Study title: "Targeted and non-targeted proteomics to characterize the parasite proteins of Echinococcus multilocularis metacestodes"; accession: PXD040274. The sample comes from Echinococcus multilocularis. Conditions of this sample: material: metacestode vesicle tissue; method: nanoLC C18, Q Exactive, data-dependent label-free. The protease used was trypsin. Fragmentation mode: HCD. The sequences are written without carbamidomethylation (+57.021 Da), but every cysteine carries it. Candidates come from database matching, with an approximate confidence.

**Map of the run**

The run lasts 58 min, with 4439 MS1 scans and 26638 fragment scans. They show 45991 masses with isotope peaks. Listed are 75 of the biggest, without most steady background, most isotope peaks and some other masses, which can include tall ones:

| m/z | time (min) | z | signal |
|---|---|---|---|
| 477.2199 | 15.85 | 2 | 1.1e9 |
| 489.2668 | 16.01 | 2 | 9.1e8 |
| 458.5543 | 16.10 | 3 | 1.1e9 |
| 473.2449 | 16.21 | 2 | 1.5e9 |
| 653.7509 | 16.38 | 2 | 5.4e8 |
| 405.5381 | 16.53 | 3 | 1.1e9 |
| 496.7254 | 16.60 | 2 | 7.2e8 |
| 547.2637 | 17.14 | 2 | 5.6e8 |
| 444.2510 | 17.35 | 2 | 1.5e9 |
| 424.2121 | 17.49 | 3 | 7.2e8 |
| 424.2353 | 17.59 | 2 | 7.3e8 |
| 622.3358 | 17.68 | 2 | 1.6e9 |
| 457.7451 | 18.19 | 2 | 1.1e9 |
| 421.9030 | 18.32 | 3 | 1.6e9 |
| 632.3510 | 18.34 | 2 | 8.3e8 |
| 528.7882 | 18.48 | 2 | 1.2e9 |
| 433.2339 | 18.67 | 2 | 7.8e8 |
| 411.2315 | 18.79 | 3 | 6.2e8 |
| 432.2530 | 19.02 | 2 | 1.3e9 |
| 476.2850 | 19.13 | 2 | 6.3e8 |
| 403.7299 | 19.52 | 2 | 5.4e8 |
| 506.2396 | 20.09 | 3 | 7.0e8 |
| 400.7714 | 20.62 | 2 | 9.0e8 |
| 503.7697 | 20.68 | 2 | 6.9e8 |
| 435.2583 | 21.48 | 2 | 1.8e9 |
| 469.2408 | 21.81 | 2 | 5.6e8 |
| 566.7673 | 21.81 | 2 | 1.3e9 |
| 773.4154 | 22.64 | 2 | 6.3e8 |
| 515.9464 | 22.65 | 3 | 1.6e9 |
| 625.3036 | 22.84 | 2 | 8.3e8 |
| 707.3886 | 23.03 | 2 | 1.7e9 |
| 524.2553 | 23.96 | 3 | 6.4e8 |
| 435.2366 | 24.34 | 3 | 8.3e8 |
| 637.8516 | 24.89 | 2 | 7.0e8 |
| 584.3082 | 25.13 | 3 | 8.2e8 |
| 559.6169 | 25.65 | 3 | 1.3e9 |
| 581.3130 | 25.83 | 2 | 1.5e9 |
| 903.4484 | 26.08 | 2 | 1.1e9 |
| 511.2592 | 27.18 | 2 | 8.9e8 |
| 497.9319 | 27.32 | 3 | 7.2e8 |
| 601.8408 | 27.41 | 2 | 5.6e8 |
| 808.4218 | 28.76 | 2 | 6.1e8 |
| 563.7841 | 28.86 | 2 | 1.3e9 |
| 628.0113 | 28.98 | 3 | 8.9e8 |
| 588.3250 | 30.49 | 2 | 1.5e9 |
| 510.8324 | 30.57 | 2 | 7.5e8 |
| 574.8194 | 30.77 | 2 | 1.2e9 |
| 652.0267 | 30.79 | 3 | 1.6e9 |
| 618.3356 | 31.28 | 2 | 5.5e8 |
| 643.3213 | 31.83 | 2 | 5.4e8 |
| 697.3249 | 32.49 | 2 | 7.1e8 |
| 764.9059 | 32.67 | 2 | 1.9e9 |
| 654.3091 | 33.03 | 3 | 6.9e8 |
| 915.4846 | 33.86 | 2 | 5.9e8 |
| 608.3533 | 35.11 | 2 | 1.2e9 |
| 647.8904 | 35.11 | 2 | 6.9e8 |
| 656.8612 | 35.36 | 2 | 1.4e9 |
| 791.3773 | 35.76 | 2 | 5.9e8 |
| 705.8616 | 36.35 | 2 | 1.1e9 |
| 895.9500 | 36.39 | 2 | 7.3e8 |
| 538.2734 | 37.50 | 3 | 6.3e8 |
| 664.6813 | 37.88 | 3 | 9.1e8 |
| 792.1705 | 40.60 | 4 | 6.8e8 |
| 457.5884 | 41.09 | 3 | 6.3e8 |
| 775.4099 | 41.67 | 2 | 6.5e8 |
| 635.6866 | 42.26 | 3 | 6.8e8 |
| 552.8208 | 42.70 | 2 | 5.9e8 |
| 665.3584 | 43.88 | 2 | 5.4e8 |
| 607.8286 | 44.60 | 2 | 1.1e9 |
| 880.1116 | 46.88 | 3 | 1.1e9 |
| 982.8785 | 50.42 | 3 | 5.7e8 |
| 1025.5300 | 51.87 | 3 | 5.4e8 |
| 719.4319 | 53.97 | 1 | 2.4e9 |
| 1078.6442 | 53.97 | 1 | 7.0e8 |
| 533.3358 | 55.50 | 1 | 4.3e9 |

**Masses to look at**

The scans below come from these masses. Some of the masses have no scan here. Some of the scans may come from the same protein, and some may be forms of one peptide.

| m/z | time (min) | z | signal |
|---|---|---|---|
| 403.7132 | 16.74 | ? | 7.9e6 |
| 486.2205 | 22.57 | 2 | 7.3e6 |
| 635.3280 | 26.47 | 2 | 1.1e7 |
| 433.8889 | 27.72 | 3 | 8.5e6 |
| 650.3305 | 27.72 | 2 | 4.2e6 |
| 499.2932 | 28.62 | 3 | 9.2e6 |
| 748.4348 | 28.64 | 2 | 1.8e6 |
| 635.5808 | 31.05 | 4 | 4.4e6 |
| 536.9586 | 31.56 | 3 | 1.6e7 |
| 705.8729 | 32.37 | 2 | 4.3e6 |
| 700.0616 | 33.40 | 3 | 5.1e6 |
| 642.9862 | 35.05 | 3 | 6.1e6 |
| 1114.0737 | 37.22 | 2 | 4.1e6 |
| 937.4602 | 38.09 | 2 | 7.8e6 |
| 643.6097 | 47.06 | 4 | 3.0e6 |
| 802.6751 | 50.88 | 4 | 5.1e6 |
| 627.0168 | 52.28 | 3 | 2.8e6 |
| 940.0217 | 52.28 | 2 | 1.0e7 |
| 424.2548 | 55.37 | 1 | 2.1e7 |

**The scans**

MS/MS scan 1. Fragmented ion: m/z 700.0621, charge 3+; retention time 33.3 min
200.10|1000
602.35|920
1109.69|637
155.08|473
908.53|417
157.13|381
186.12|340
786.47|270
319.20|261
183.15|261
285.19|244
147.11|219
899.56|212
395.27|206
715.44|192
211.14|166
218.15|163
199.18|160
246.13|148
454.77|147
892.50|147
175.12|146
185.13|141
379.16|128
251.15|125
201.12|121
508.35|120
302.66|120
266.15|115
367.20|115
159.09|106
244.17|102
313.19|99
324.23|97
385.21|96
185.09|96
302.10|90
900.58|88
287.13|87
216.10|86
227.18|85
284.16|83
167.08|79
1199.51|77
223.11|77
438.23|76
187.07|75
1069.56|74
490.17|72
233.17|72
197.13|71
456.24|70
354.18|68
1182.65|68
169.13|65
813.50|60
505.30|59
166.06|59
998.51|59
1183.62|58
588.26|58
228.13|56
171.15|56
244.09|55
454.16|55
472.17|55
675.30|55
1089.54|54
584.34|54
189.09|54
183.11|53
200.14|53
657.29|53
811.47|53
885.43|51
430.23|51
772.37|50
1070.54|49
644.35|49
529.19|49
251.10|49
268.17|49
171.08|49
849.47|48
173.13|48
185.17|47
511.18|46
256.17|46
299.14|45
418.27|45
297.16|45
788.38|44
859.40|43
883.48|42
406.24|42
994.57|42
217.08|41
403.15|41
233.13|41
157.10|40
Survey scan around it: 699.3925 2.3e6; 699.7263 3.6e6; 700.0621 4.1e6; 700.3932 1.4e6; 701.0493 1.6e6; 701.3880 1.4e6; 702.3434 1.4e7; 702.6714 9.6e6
Sequence: GAAISTDGEGKPIIALPSVTAK with an M+2 precursor (0.99)
Source protein: Acetyl coenzyme A hydrolase transferase (EmuJ_001088400, A0A068YM46)
Peak labels: 147.11 y1; 200.10 b3; 200.14 y2-H2O; 201.12 y2-NH3; 218.15 y2; 244.09 int GEG; 256.17 int AAI; 266.15 int PSV-H2O; 284.16 int PSV; 285.19 a4; 302.10 int DGE; 313.19 b4; 319.20 y3; 324.23 int PII; 385.21 int PSVT; 395.27 int PIIA; 403.15 int TDGE; 418.27 y4; 456.24 int PSVTA; 505.30 y5; 508.35 int PIIAL; 584.34 y6-H2O; 602.35 y6; 715.44 y7; 786.47 y8; 883.48 y18-H2O 2+; 892.50 y18 2+; 899.56 y9; 1109.69 y11

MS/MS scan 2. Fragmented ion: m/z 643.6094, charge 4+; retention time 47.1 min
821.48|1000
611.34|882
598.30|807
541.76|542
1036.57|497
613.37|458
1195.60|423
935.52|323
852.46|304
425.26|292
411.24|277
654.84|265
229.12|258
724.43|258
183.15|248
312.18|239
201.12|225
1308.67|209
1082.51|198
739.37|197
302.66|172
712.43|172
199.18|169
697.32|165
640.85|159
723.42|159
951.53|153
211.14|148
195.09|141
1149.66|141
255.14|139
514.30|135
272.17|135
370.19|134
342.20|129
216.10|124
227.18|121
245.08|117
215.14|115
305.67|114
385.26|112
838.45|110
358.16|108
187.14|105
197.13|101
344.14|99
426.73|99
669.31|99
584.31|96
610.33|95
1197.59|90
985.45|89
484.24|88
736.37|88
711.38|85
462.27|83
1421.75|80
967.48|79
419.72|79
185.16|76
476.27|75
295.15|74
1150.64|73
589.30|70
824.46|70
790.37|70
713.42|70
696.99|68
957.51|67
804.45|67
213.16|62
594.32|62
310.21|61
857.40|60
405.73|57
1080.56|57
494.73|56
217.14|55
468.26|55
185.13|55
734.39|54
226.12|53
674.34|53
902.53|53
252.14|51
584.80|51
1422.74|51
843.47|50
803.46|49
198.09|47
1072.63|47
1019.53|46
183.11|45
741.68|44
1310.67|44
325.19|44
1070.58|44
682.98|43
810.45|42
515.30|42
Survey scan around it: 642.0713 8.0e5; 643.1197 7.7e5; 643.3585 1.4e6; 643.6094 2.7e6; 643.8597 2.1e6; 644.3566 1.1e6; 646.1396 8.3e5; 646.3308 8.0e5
Sequence: LPQRLDEVEDLLITNPLWIHR with an M+1 precursor (0.99)
Source protein: Complex I-49kD (EmuJ_000720300, A0A068Y553)
Peak labels: 183.15 a2; 187.14 int IT-CO; 197.13 int IT-H2O; 198.09 int TN-H2O; 199.18 int LL-CO; 201.12 int LD-CO; 211.14 b2; 215.14 int IT; 216.10 int TN; 226.12 int PQ; 227.18 int LL; 229.12 int LD; 245.08 int DE; 295.15 y2-NH3; 312.18 y2; 325.19 int NPL; 342.20 int DLL; 344.14 int DEV; 358.16 int LDE; 411.24 y6 2+; 425.26 y3; 426.73 b7 2+; 468.26 y7 2+; 476.27 b8 2+; 589.30 b10-H2O 2+; 594.32 y4-NH3; 598.30 b10 2+; 610.33 int PQRLD; 611.34 y4; 654.84 b11 2+; 711.38 b12 2+; 723.42 b6; 724.43 y5; 739.37 int PQRLDE; 804.45 y6-NH3; 810.45 y13 2+; 821.48 y6; 824.46 a7; 852.46 b7; 935.52 y7; 951.53 b8; 1019.53 y8-NH3; 1036.57 y8; 1080.56 b9; 1149.66 y9; 1195.60 b10; 1308.67 b11; 1421.75 b12

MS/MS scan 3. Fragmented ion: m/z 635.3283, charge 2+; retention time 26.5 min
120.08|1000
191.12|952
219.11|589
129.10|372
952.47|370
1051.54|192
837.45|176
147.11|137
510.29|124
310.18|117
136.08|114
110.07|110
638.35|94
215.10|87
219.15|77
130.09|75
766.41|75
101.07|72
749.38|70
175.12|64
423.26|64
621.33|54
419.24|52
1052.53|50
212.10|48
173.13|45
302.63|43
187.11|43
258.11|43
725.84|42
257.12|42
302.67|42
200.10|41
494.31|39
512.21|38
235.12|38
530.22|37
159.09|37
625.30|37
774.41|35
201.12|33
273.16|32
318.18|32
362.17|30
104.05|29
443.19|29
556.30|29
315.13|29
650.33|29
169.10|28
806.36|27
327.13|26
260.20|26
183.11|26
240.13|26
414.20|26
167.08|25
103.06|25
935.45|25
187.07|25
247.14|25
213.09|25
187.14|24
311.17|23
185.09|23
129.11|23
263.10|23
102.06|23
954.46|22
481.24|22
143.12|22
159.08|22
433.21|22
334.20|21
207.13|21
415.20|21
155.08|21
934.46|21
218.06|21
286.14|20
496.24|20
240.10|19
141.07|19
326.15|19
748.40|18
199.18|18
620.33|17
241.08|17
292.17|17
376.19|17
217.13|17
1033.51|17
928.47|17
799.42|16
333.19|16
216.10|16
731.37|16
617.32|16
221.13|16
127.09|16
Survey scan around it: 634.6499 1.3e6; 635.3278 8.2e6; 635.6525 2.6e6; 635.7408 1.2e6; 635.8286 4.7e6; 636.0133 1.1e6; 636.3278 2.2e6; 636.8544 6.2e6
Sequence: AFVDAQQSLYK (0.99)
Source protein: Complex I-49kD (EmuJ_000720300, A0A068Y553)
Peak labels: 101.07 immonium Q; 120.08 immonium F; 129.10 y1-H2O; 130.09 y1-NH3; 136.08 immonium Y; 147.11 y1; 159.08 int DA-CO; 173.13 int SL-CO; 183.11 int SL-H2O; 187.07 int DA; 187.11 int VD-CO; 191.12 a2; 200.10 int AQ; 201.12 int SL; 215.10 int VD; 216.10 int QS; 219.11 b2; 219.15 int FV-CO; 247.14 int FV; 257.12 int QQ; 286.14 int VDA; 292.17 y2-H2O; 310.18 y2; 315.13 int DAQ; 318.18 b3; 362.17 int FVD; 414.20 int VDAQ; 415.20 b4-H2O; 423.26 y3; 433.21 b4; 443.19 int DAQQ; 510.29 y4; 621.33 y5-NH3; 638.35 y5; 748.40 y6-H2O; 749.38 y6-NH3; 766.41 y6; 837.45 y7; 934.46 y8-H2O; 935.45 y8-NH3; 952.47 y8; 1051.54 y9

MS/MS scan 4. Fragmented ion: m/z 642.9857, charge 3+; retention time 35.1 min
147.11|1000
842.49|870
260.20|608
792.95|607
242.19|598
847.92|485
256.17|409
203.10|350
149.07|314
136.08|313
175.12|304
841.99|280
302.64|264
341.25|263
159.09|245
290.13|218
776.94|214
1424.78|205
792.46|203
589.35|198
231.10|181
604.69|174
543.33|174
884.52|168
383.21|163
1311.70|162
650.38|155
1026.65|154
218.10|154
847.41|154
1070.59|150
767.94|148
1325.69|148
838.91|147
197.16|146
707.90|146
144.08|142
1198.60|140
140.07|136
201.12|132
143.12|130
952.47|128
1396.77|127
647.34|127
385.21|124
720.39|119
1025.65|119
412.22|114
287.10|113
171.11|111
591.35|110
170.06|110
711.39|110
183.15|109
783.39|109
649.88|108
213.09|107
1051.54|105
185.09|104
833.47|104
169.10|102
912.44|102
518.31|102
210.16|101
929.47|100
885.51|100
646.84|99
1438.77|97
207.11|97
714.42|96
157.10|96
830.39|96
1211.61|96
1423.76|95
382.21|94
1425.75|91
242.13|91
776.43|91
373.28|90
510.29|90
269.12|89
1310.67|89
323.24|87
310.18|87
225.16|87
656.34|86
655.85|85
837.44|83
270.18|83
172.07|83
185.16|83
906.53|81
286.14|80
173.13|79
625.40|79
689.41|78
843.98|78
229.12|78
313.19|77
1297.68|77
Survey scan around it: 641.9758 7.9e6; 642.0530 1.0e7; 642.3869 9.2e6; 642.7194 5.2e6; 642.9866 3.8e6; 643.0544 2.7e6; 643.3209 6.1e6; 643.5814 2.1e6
Relative to scan 3, this peptide measures about 657.29 Da heavier. The peaks in common include that scan's y1, y2, y4, y7, y8 and y9.
Sequence: WMPDKAFVDAQQSLYK (0.90)
Source protein: Complex I-49kD (EmuJ_000720300, A0A068Y553)
Peak labels: 136.08 immonium Y; 147.11 y1; 159.09 immonium W; 290.13 a2; 310.18 y2; 510.29 y4; 837.44 y7; 952.47 y8; 1051.54 y9; 1198.60 y10

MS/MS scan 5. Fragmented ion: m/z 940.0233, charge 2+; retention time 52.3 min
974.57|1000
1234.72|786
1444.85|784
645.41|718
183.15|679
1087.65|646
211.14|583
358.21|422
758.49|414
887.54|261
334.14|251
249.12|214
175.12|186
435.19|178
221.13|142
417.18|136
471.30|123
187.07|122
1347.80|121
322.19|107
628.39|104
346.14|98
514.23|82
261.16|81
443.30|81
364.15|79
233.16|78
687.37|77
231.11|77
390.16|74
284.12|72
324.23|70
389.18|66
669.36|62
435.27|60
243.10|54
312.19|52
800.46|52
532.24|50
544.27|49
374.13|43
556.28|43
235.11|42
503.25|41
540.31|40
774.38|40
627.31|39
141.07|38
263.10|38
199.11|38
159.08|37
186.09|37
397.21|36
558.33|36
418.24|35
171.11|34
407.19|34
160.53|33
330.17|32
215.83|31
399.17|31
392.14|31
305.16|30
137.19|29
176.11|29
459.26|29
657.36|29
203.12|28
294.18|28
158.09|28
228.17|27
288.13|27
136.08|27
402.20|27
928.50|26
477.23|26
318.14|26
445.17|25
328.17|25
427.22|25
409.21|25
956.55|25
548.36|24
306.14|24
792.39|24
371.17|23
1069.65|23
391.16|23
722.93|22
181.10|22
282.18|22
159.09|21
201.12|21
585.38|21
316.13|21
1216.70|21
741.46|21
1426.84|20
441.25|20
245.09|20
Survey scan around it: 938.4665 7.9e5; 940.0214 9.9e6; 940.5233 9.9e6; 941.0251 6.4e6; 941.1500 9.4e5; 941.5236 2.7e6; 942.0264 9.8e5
Sequence: ADFTPIFLSEIPLLFR (0.99)
Source protein: Acetyl coenzyme A hydrolase transferase (EmuJ_001088400, A0A068YM46)
Peak labels: 158.09 y1-NH3; 159.08 a2; 171.11 int TP-CO; 175.12 y1; 181.10 int TP-H2O; 183.15 int PI-CO; 187.07 b2; 199.11 int TP; 201.12 int LS; 211.14 int PI; 221.13 int FT-CO; 231.11 int FT-H2O; 233.16 int IF-CO; 235.11 int DF-CO; 249.12 int FT; 261.16 int IF; 263.10 int DF; 294.18 int TPI-H2O; 305.16 y2-NH3; 306.14 a3; 312.19 int TPI; 316.13 b3-H2O; 322.19 y2; 324.23 int IPL; 330.17 int LSE; 334.14 b3; 346.14 int DFT-H2O; 358.21 int PIF; 364.15 int DFT; 407.19 a4; 417.18 b4-H2O; 418.24 y3-NH3; 435.19 b4; 435.27 y3; 459.26 int FTPI; 471.30 int PIFL; 477.23 int FLSE; 514.23 b5-H2O; 532.24 b5; 548.36 y4; 558.33 int PIFLS; 627.31 b6-H2O; 628.39 y5-NH3; 645.41 y5; 687.37 int PIFLSE; 722.93 y12 2+; 741.46 y6-NH3; 758.49 y6; 774.38 b7-H2O; 792.39 b7; 887.54 y7; 956.55 y8-H2O; 974.57 y8; 1069.65 y9-H2O; 1087.65 y9; 1216.70 y10-H2O; 1234.72 y10; 1347.80 y11; 1426.84 y12-H2O; 1444.85 y12

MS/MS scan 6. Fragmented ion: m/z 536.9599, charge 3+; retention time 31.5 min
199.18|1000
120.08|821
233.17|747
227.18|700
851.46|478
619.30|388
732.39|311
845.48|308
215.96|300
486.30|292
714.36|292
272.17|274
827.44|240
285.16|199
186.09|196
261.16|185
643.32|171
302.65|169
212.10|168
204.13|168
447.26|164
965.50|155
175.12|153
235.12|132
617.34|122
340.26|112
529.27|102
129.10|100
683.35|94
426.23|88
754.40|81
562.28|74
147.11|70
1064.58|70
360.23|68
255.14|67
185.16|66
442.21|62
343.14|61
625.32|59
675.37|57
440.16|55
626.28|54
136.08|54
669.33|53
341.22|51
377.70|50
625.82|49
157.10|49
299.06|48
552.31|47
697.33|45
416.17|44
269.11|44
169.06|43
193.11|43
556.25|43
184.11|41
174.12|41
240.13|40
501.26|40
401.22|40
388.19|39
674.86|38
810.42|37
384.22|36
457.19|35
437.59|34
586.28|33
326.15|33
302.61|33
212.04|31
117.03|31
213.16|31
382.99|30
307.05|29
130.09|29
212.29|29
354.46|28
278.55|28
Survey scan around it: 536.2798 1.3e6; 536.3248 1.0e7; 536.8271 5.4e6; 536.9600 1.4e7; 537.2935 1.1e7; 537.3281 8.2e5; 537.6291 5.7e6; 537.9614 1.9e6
Sequence: FIVGQVNPHMPLTR (0.98)
Source protein: Acetyl coenzyme A hydrolase transferase (EmuJ_001088400, A0A068YM46)
Peak labels: 120.08 immonium F; 175.12 y1; 233.17 a2; 261.16 b2; 285.16 int VGQ; 360.23 b3; 377.70 y6 2+; 384.22 int VGQV; 426.23 y7 2+; 486.30 y4; 562.28 b10 2+; 617.34 y5; 625.32 y11 2+; 674.86 y12 2+; 675.37 y12 2+ isotope; 754.40 y6; 851.46 y7; 965.50 y8; 1064.58 y9
Another precursor seems to contribute: LINPNMVIANQEPR, charge 3, m/z 536.96; its peaks: 227.18 b2; 272.17 y2; 341.22 b3; 401.22 y3; 552.31 b5; 643.32 y5; 683.35 b6; 714.36 y6; 827.44 y7

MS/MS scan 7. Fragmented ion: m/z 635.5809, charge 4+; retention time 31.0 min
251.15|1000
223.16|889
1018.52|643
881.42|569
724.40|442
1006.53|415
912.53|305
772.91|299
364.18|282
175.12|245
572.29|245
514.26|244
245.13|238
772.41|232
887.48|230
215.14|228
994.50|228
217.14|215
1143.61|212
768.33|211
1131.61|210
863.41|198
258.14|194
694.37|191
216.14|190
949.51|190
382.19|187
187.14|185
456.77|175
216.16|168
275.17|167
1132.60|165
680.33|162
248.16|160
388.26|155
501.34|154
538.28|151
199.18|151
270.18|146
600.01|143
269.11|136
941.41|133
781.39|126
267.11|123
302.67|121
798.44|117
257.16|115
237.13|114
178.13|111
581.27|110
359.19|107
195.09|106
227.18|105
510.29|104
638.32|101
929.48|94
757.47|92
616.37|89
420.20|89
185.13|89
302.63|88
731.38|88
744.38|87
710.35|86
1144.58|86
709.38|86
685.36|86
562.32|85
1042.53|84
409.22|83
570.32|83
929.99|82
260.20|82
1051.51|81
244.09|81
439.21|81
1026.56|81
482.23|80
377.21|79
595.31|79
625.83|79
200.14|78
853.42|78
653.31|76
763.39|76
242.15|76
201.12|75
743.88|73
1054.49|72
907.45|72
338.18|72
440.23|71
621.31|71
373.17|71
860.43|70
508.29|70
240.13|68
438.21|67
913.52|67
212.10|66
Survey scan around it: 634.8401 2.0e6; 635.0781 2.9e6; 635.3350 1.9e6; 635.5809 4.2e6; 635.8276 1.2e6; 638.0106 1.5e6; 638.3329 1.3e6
Sequence: GDASIHVSNIGVLMHGPQPLHETK with an M+2 precursor (0.99)
Source protein: Acetyl coenzyme A hydrolase transferase (EmuJ_001088400, A0A068YM46)
Peak labels: 244.09 b3; 248.16 y2; 270.18 int IGV; 338.18 int SIH; 359.19 y3-H2O; 377.21 y3; 382.19 int LMH; 409.22 int ASIH; 420.20 int HGPQ; 438.21 int HVSN; 439.21 int LMHG; 514.26 y4; 572.29 y10 2+; 581.27 b6; 680.33 b7; 685.36 y12-H2O 2+; 694.37 y12 2+; 724.40 y6; 743.88 y13 2+; 763.39 y14-H2O 2+; 772.41 y14 2+; 772.91 y14 2+ isotope; 853.42 a9; 863.41 b9-H2O; 881.42 b9; 907.45 b18 2+; 929.48 y17 2+; 949.51 y8; 994.50 b10; 1006.53 y9; 1051.51 b11; 1143.61 y10

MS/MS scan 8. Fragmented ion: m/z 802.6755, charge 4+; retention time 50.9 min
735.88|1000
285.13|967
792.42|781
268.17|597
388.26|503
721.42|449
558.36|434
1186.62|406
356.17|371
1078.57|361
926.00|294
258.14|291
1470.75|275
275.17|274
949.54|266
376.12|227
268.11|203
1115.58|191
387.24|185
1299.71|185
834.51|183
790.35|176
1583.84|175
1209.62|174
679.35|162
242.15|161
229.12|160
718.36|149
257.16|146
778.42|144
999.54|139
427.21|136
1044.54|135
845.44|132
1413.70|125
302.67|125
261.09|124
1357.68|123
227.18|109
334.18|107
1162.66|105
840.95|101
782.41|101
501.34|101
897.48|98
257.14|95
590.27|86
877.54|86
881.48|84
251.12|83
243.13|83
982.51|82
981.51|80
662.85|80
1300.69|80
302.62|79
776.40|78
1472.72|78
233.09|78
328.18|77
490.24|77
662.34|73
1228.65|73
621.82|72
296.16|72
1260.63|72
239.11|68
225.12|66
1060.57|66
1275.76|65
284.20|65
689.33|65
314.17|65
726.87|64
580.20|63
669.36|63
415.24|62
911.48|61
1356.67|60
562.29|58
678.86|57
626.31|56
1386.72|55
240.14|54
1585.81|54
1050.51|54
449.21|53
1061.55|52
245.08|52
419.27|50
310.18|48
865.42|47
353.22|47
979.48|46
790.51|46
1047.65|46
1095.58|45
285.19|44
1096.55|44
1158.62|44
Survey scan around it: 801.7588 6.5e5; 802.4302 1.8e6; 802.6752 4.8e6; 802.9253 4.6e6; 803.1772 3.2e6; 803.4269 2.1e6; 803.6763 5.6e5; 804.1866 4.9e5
Sequence: FHAAYVRPGGVSLDIPLGFMEDLYGIIQK with an M+1 precursor (0.99)
Source protein: Complex I-49kD (EmuJ_000720300, A0A068Y553)
Peak labels: 227.18 int II; 229.12 int LD; 233.09 int ME-CO; 242.15 int IQ; 245.08 int ED; 257.14 a2; 258.14 y2-NH3; 261.09 int ME; 268.17 int PLG; 275.17 y2; 284.20 int GII; 285.13 b2; 334.18 int AYV; 356.17 b3; 376.12 int MED; 388.26 y3; 415.24 int PLGF; 427.21 b4; 501.34 y4; 558.36 y5; 590.27 b5; 621.82 b12 2+; 669.36 b13-H2O 2+; 689.33 b6; 721.42 y6; 726.87 b14-H2O 2+; 735.88 b14 2+; 792.42 b15 2+; 834.51 y7; 840.95 b16 2+; 845.44 b7; 897.48 b17 2+; 926.00 b18 2+; 949.54 y8; 981.51 b9-H2O; 982.51 b9-H2O isotope; 999.54 b19 2+; 1060.57 y9-H2O; 1061.55 y9-NH3; 1078.57 y9; 1095.58 y20-H2O 2+; 1209.62 y10; 1300.69 y24-NH3 2+; 1356.67 y11; 1357.68 y11 isotope; 1413.70 y12; 1470.75 b14; 1583.84 b15

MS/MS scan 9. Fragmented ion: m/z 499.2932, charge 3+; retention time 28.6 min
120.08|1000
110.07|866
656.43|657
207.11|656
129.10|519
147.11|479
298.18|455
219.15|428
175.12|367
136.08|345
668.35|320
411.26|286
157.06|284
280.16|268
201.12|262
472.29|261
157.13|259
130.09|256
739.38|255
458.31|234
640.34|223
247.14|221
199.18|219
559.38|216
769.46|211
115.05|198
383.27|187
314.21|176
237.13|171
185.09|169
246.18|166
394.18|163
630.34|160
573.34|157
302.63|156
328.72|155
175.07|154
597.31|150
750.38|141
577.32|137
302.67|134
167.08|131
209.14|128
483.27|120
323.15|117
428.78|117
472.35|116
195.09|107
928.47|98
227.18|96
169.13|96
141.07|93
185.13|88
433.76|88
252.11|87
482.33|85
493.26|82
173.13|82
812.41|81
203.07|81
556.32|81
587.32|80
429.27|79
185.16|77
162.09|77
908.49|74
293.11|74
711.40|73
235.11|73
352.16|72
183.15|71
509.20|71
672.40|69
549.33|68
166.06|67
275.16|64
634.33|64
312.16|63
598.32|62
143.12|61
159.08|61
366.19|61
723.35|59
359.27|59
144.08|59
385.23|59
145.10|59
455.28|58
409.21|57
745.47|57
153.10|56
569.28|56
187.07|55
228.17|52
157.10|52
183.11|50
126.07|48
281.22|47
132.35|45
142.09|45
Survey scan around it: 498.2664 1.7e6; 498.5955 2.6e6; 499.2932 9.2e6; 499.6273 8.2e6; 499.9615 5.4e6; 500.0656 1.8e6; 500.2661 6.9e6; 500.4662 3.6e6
Sequence: VFVHGGAATPSLLVK (0.99)
Source protein: Acetyl coenzyme A hydrolase transferase (EmuJ_001088400, A0A068YM46)
Peak labels: 110.07 immonium H; 120.08 immonium F; 129.10 y1-H2O; 130.09 y1-NH3; 147.11 y1; 219.15 a2; 228.17 y2-H2O; 246.18 y2; 247.14 b2; 252.11 int HGG; 280.16 int PSL-H2O; 298.18 int PSL; 314.21 int SLL; 323.15 int HGGA; 328.72 y6 2+; 359.27 y3; 411.26 int PSLL; 455.28 a4; 472.35 y4; 483.27 b4; 559.38 y5; 597.31 b6; 656.43 y6; 668.35 b7; 711.40 a8; 739.38 b8
Another precursor seems to contribute: SDNTTAIHVDVRPSHPPVDVAIR, charge 5, m/z 500.07; its peaks: 175.12 y1; 203.07 b2; 458.31 y4; 573.34 y5; 672.40 y6; 769.46 y7

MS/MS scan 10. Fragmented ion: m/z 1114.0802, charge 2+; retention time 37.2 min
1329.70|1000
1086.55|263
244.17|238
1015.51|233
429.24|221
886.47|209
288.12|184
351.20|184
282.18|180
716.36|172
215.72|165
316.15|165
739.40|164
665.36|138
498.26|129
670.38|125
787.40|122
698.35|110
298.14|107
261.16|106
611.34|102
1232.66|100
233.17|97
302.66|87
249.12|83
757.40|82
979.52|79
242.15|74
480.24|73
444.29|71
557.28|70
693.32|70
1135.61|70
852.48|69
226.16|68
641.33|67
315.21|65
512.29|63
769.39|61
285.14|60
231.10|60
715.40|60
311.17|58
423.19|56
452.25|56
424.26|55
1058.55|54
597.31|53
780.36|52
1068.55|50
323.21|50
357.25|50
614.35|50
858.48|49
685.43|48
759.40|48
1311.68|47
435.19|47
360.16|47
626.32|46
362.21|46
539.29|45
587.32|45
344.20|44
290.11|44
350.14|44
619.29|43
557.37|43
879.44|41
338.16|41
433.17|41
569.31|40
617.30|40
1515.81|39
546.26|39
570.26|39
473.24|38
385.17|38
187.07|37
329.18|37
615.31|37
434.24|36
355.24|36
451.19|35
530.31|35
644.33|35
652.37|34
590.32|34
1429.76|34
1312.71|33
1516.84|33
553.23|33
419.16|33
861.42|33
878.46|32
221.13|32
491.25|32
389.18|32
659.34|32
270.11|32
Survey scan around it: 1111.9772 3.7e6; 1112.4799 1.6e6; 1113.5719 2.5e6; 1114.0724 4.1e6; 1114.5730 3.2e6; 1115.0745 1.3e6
Sequence: LFTEGYSVPPGVTYTAVEAPK with an M+1 precursor (0.90)
Source protein: Complex I-49kD (EmuJ_000720300, A0A068Y553)
Peak labels: 226.16 y2-H2O; 233.17 a2; 244.17 y2; 261.16 b2; 270.11 int TEG-H2O; 288.12 int TEG; 298.14 int EAP; 315.21 y3; 344.20 b3-H2O; 350.14 int EGY; 351.20 int VPPG; 362.21 b3; 435.19 int FTEG; 451.19 int TEGY; 452.25 int PPGVT; 473.24 b4-H2O; 491.25 b4; 614.35 y6; 615.31 int PPGVTY; 665.36 y13 2+; 693.32 b6-H2O; 715.40 y7; 780.36 b7-H2O; 878.46 y8; 879.44 b8-H2O; 979.52 y9; 1135.61 y11; 1232.66 y12; 1311.68 y13-H2O; 1329.70 y13; 1515.81 y15

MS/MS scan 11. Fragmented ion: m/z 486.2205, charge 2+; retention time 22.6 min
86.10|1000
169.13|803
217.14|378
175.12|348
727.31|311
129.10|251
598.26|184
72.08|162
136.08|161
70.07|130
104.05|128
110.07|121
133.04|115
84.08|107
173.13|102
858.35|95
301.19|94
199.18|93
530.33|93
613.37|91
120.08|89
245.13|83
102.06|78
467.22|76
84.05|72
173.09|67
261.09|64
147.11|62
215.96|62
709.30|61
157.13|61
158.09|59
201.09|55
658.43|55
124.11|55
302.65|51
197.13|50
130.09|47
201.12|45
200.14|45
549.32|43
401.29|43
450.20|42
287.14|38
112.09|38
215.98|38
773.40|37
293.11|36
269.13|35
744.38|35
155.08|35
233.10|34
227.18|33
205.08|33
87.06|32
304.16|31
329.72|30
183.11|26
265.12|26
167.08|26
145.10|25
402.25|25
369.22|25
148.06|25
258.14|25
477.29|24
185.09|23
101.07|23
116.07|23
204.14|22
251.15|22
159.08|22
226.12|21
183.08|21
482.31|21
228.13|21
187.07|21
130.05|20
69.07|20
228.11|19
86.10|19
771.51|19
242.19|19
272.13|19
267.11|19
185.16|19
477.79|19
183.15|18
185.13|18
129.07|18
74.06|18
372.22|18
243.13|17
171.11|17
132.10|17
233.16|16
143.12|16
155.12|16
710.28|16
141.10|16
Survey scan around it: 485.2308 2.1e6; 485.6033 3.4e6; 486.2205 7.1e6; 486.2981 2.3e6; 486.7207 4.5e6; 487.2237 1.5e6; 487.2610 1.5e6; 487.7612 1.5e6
Sequence: LMEMYER (0.99)
Source protein: Complex I-49kD (EmuJ_000720300, A0A068Y553)
Peak labels: 84.05 immonium E-H2O; 86.10 immonium L/I; 102.06 immonium E; 104.05 immonium M; 112.09 immonium R-NH3; 136.08 immonium Y; 158.09 y1-NH3; 175.12 y1; 217.14 a2; 233.10 int ME-CO; 245.13 b2; 261.09 int ME; 265.12 int YE-CO; 287.14 y2-NH3; 293.11 int YE; 304.16 y2; 450.20 y3-NH3; 467.22 y3; 598.26 y4; 709.30 y5-H2O; 710.28 y5-NH3; 727.31 y5; 858.35 y6

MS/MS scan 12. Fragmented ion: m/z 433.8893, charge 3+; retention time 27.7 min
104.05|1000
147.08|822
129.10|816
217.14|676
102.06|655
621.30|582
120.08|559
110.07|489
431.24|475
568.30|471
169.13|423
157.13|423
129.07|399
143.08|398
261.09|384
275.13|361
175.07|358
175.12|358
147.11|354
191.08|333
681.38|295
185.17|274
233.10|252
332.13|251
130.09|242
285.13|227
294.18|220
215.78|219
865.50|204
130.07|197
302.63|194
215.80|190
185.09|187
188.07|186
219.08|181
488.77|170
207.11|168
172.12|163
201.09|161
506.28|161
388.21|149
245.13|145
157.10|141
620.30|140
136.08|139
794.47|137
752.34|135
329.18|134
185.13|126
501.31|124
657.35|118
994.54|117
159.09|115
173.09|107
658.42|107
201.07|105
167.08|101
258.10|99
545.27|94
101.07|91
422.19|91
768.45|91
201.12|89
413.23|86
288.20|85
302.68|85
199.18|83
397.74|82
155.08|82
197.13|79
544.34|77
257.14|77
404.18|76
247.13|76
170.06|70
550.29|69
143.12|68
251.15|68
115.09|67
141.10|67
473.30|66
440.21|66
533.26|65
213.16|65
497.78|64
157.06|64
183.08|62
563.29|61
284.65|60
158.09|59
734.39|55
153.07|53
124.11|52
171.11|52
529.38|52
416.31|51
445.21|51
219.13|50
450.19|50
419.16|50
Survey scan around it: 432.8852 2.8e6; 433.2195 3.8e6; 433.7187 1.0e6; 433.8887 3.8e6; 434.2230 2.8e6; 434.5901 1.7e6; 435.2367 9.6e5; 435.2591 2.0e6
Sequence: SSMEALIHHFK (0.99)
Source protein: Complex I-49kD (EmuJ_000720300, A0A068Y553)
Peak labels: 102.06 immonium E; 104.05 immonium M; 110.07 immonium H; 120.08 immonium F; 129.10 y1-H2O; 130.09 y1-NH3; 147.08 a2; 147.11 y1; 157.06 b2-H2O; 175.07 b2; 284.65 y4 2+; 294.18 y2; 332.13 int MEA; 388.21 int IHH; 397.74 y6 2+; 419.16 int SMEA; 422.19 int HHF; 431.24 y3; 445.21 int MEAL; 488.77 y8-H2O 2+; 497.78 y8 2+; 550.29 y4-H2O; 563.29 y9 2+; 568.30 y4; 681.38 y5; 794.47 y6; 865.50 y7; 994.54 y8

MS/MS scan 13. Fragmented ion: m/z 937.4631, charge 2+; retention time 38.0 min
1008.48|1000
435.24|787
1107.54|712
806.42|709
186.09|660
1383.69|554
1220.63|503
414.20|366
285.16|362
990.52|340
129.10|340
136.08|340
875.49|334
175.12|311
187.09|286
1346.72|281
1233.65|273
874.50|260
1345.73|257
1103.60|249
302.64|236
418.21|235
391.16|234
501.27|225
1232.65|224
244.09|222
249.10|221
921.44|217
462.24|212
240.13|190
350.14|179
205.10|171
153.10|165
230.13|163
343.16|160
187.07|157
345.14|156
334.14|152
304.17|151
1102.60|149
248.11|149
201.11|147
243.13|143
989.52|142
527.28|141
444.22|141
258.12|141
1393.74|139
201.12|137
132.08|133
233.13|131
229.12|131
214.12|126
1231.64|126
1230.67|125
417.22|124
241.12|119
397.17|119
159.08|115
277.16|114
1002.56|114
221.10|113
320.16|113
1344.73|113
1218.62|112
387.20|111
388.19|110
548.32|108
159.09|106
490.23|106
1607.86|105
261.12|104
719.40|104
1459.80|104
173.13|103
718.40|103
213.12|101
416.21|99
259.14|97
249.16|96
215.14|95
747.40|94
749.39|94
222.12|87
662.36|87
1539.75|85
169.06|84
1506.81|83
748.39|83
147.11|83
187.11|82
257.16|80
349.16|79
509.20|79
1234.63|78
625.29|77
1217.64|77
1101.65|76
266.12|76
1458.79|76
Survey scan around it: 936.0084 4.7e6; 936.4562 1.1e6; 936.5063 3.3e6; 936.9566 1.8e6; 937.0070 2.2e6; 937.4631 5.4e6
Sequence: GEFGVYLVSDGSNIPYR with an M+1 precursor (0.99)
Source protein: Complex I-49kD (EmuJ_000720300, A0A068Y553)
Peak labels: 136.08 immonium Y; 159.08 a2; 169.06 b2-H2O; 175.12 y1; 187.07 b2; 304.17 int FGV; 320.16 int GVY; 334.14 b3; 391.16 b4; 417.22 y3-H2O; 418.21 y3-NH3; 435.24 y3; 462.24 a5; 490.23 b5; 548.32 y4; 662.36 y5; 749.39 y6; 806.42 y7; 921.44 y8; 1008.48 y9; 1107.54 y10; 1220.63 y11; 1383.69 y12

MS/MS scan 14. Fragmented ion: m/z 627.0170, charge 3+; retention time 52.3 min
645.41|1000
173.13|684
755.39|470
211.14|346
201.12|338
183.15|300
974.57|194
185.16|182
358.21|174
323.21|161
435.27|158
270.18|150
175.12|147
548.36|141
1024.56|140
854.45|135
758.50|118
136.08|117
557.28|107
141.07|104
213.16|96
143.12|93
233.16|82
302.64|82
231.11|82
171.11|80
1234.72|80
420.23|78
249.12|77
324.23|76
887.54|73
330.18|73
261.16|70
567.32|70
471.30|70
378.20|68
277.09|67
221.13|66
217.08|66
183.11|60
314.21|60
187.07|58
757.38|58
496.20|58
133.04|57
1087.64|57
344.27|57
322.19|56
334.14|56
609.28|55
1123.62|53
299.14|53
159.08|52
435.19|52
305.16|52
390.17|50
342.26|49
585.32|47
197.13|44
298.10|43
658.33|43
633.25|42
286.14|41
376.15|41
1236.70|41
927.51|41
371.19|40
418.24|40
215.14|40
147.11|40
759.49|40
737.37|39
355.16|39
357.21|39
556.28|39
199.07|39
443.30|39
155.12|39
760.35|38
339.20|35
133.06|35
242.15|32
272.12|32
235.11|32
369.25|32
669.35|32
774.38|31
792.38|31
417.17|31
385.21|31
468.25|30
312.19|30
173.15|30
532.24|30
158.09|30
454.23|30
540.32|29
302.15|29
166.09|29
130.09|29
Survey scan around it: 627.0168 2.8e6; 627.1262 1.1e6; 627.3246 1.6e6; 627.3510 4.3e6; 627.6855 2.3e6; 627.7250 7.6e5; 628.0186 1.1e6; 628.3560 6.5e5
The same neutral mass as scan 5, at another charge and at about the same time. The peaks in common include that scan's y3, y4, y5, y6, y7, y8, y9 and y10.
Sequence: ADFTPIFLSEIPLLFR (0.99)
Source protein: Acetyl coenzyme A hydrolase transferase (EmuJ_001088400, A0A068YM46)
Peak labels: 158.09 y1-NH3; 159.08 a2; 175.12 y1; 187.07 b2; 305.16 y2-NH3; 312.19 int TPI; 322.19 y2; 323.21 y5 2+; 324.23 int IPL; 334.14 b3; 358.21 int PIF; 417.17 b4-H2O; 418.24 y3-NH3; 435.19 b4; 435.27 y3; 471.30 int PIFL; 532.24 b5; 548.36 y4; 645.41 y5; 758.50 y6; 774.38 b7-H2O; 792.38 b7; 887.54 y7; 974.57 y8; 1087.64 y9; 1234.72 y10

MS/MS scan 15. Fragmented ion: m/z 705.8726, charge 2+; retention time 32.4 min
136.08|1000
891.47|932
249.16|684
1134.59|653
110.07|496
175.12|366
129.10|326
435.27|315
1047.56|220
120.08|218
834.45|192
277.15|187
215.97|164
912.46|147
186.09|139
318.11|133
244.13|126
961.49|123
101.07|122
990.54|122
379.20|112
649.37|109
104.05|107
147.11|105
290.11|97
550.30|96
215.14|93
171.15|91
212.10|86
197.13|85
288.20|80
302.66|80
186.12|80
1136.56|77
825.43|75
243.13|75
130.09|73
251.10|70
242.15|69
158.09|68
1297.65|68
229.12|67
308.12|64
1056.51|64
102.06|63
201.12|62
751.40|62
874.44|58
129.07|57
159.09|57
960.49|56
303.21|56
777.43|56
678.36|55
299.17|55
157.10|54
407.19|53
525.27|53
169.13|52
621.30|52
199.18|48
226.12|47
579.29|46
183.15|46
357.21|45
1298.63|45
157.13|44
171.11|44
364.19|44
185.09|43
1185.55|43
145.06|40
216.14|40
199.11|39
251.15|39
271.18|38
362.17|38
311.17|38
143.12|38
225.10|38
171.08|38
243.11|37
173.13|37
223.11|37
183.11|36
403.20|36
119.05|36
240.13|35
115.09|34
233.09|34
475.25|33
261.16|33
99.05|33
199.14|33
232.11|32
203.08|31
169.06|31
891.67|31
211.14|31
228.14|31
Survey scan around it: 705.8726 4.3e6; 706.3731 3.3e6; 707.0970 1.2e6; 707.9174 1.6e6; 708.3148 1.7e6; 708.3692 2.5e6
Sequence: IYSGVGGQVDFIR (0.99)
Source protein: Acetyl coenzyme A hydrolase transferase (EmuJ_001088400, A0A068YM46)
Peak labels: 101.07 immonium Q; 120.08 immonium F; 129.10 int GV-CO; 136.08 immonium Y; 145.06 int SG; 157.10 int GV; 158.09 y1-NH3; 175.12 y1; 186.09 int GQ; 223.11 int YS-CO; 226.12 int SGV-H2O; 228.14 int QV; 233.09 int YS-H2O; 243.11 int GGQ; 244.13 int SGV; 249.16 a2; 251.10 int YS; 261.16 int FI; 271.18 y2-NH3; 277.15 b2; 288.20 y2; 290.11 int YSG-H2O; 308.12 int YSG; 362.17 int VDF; 364.19 b3; 403.20 b4-H2O; 407.19 int YSGV; 435.27 y3; 475.25 int VDFI; 550.30 y4; 649.37 y5; 777.43 y6; 834.45 y7; 874.44 y8-NH3; 891.47 y8; 990.54 y9; 1047.56 y10; 1134.59 y11; 1297.65 y12

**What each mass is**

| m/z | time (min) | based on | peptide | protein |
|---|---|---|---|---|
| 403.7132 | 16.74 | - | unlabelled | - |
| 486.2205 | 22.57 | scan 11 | LMEMYER | Complex I-49kD (A0A068Y553) |
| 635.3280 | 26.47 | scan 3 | AFVDAQQSLYK | Complex I-49kD (A0A068Y553) |
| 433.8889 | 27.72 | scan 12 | SSMEALIHHFK | Complex I-49kD (A0A068Y553) |
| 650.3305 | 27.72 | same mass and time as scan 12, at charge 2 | SSMEALIHHFK | Complex I-49kD (A0A068Y553) |
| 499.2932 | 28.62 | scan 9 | VFVHGGAATPSLLVK | Acetyl coenzyme A hydrolase transferase (A0A068YM46) |
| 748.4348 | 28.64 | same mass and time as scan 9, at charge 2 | VFVHGGAATPSLLVK | Acetyl coenzyme A hydrolase transferase (A0A068YM46) |
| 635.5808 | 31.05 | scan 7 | GDASIHVSNIGVLMHGPQPLHETK with an M+2 precursor | Acetyl coenzyme A hydrolase transferase (A0A068YM46) |
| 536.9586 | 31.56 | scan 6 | FIVGQVNPHMPLTR | Acetyl coenzyme A hydrolase transferase (A0A068YM46) |
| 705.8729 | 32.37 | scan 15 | IYSGVGGQVDFIR | Acetyl coenzyme A hydrolase transferase (A0A068YM46) |
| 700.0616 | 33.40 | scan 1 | GAAISTDGEGKPIIALPSVTAK with an M+2 precursor | Acetyl coenzyme A hydrolase transferase (A0A068YM46) |
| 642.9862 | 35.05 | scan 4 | WMPDKAFVDAQQSLYK | Complex I-49kD (A0A068Y553) |
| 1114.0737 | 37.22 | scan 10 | LFTEGYSVPPGVTYTAVEAPK with an M+1 precursor | Complex I-49kD (A0A068Y553) |
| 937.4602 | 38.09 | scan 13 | GEFGVYLVSDGSNIPYR with an M+1 precursor | Complex I-49kD (A0A068Y553) |
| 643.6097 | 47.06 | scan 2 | LPQRLDEVEDLLITNPLWIHR with an M+1 precursor | Complex I-49kD (A0A068Y553) |
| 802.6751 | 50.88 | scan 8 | FHAAYVRPGGVSLDIPLGFMEDLYGIIQK with an M+1 precursor | Complex I-49kD (A0A068Y553) |
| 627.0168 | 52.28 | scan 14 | ADFTPIFLSEIPLLFR | Acetyl coenzyme A hydrolase transferase (A0A068YM46) |
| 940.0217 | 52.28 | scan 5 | ADFTPIFLSEIPLLFR | Acetyl coenzyme A hydrolase transferase (A0A068YM46) |
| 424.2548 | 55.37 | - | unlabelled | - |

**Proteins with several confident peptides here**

- Scans 1, 5, 6, 7, 9, 14 and 15: 6 peptides of Acetyl coenzyme A hydrolase transferase (EmuJ_001088400, A0A068YM46). These scans cover residues 93-107, 163-178, 218-255 and 399-433 of its 506 residues.
- Scans 2, 3, 4, 8, 10, 11, 12 and 13: 8 peptides of Complex I-49kD (EmuJ_000720300, A0A068Y553). These scans cover residues 28-43, 200-206, 212-261 and 363-411 of its 453 residues.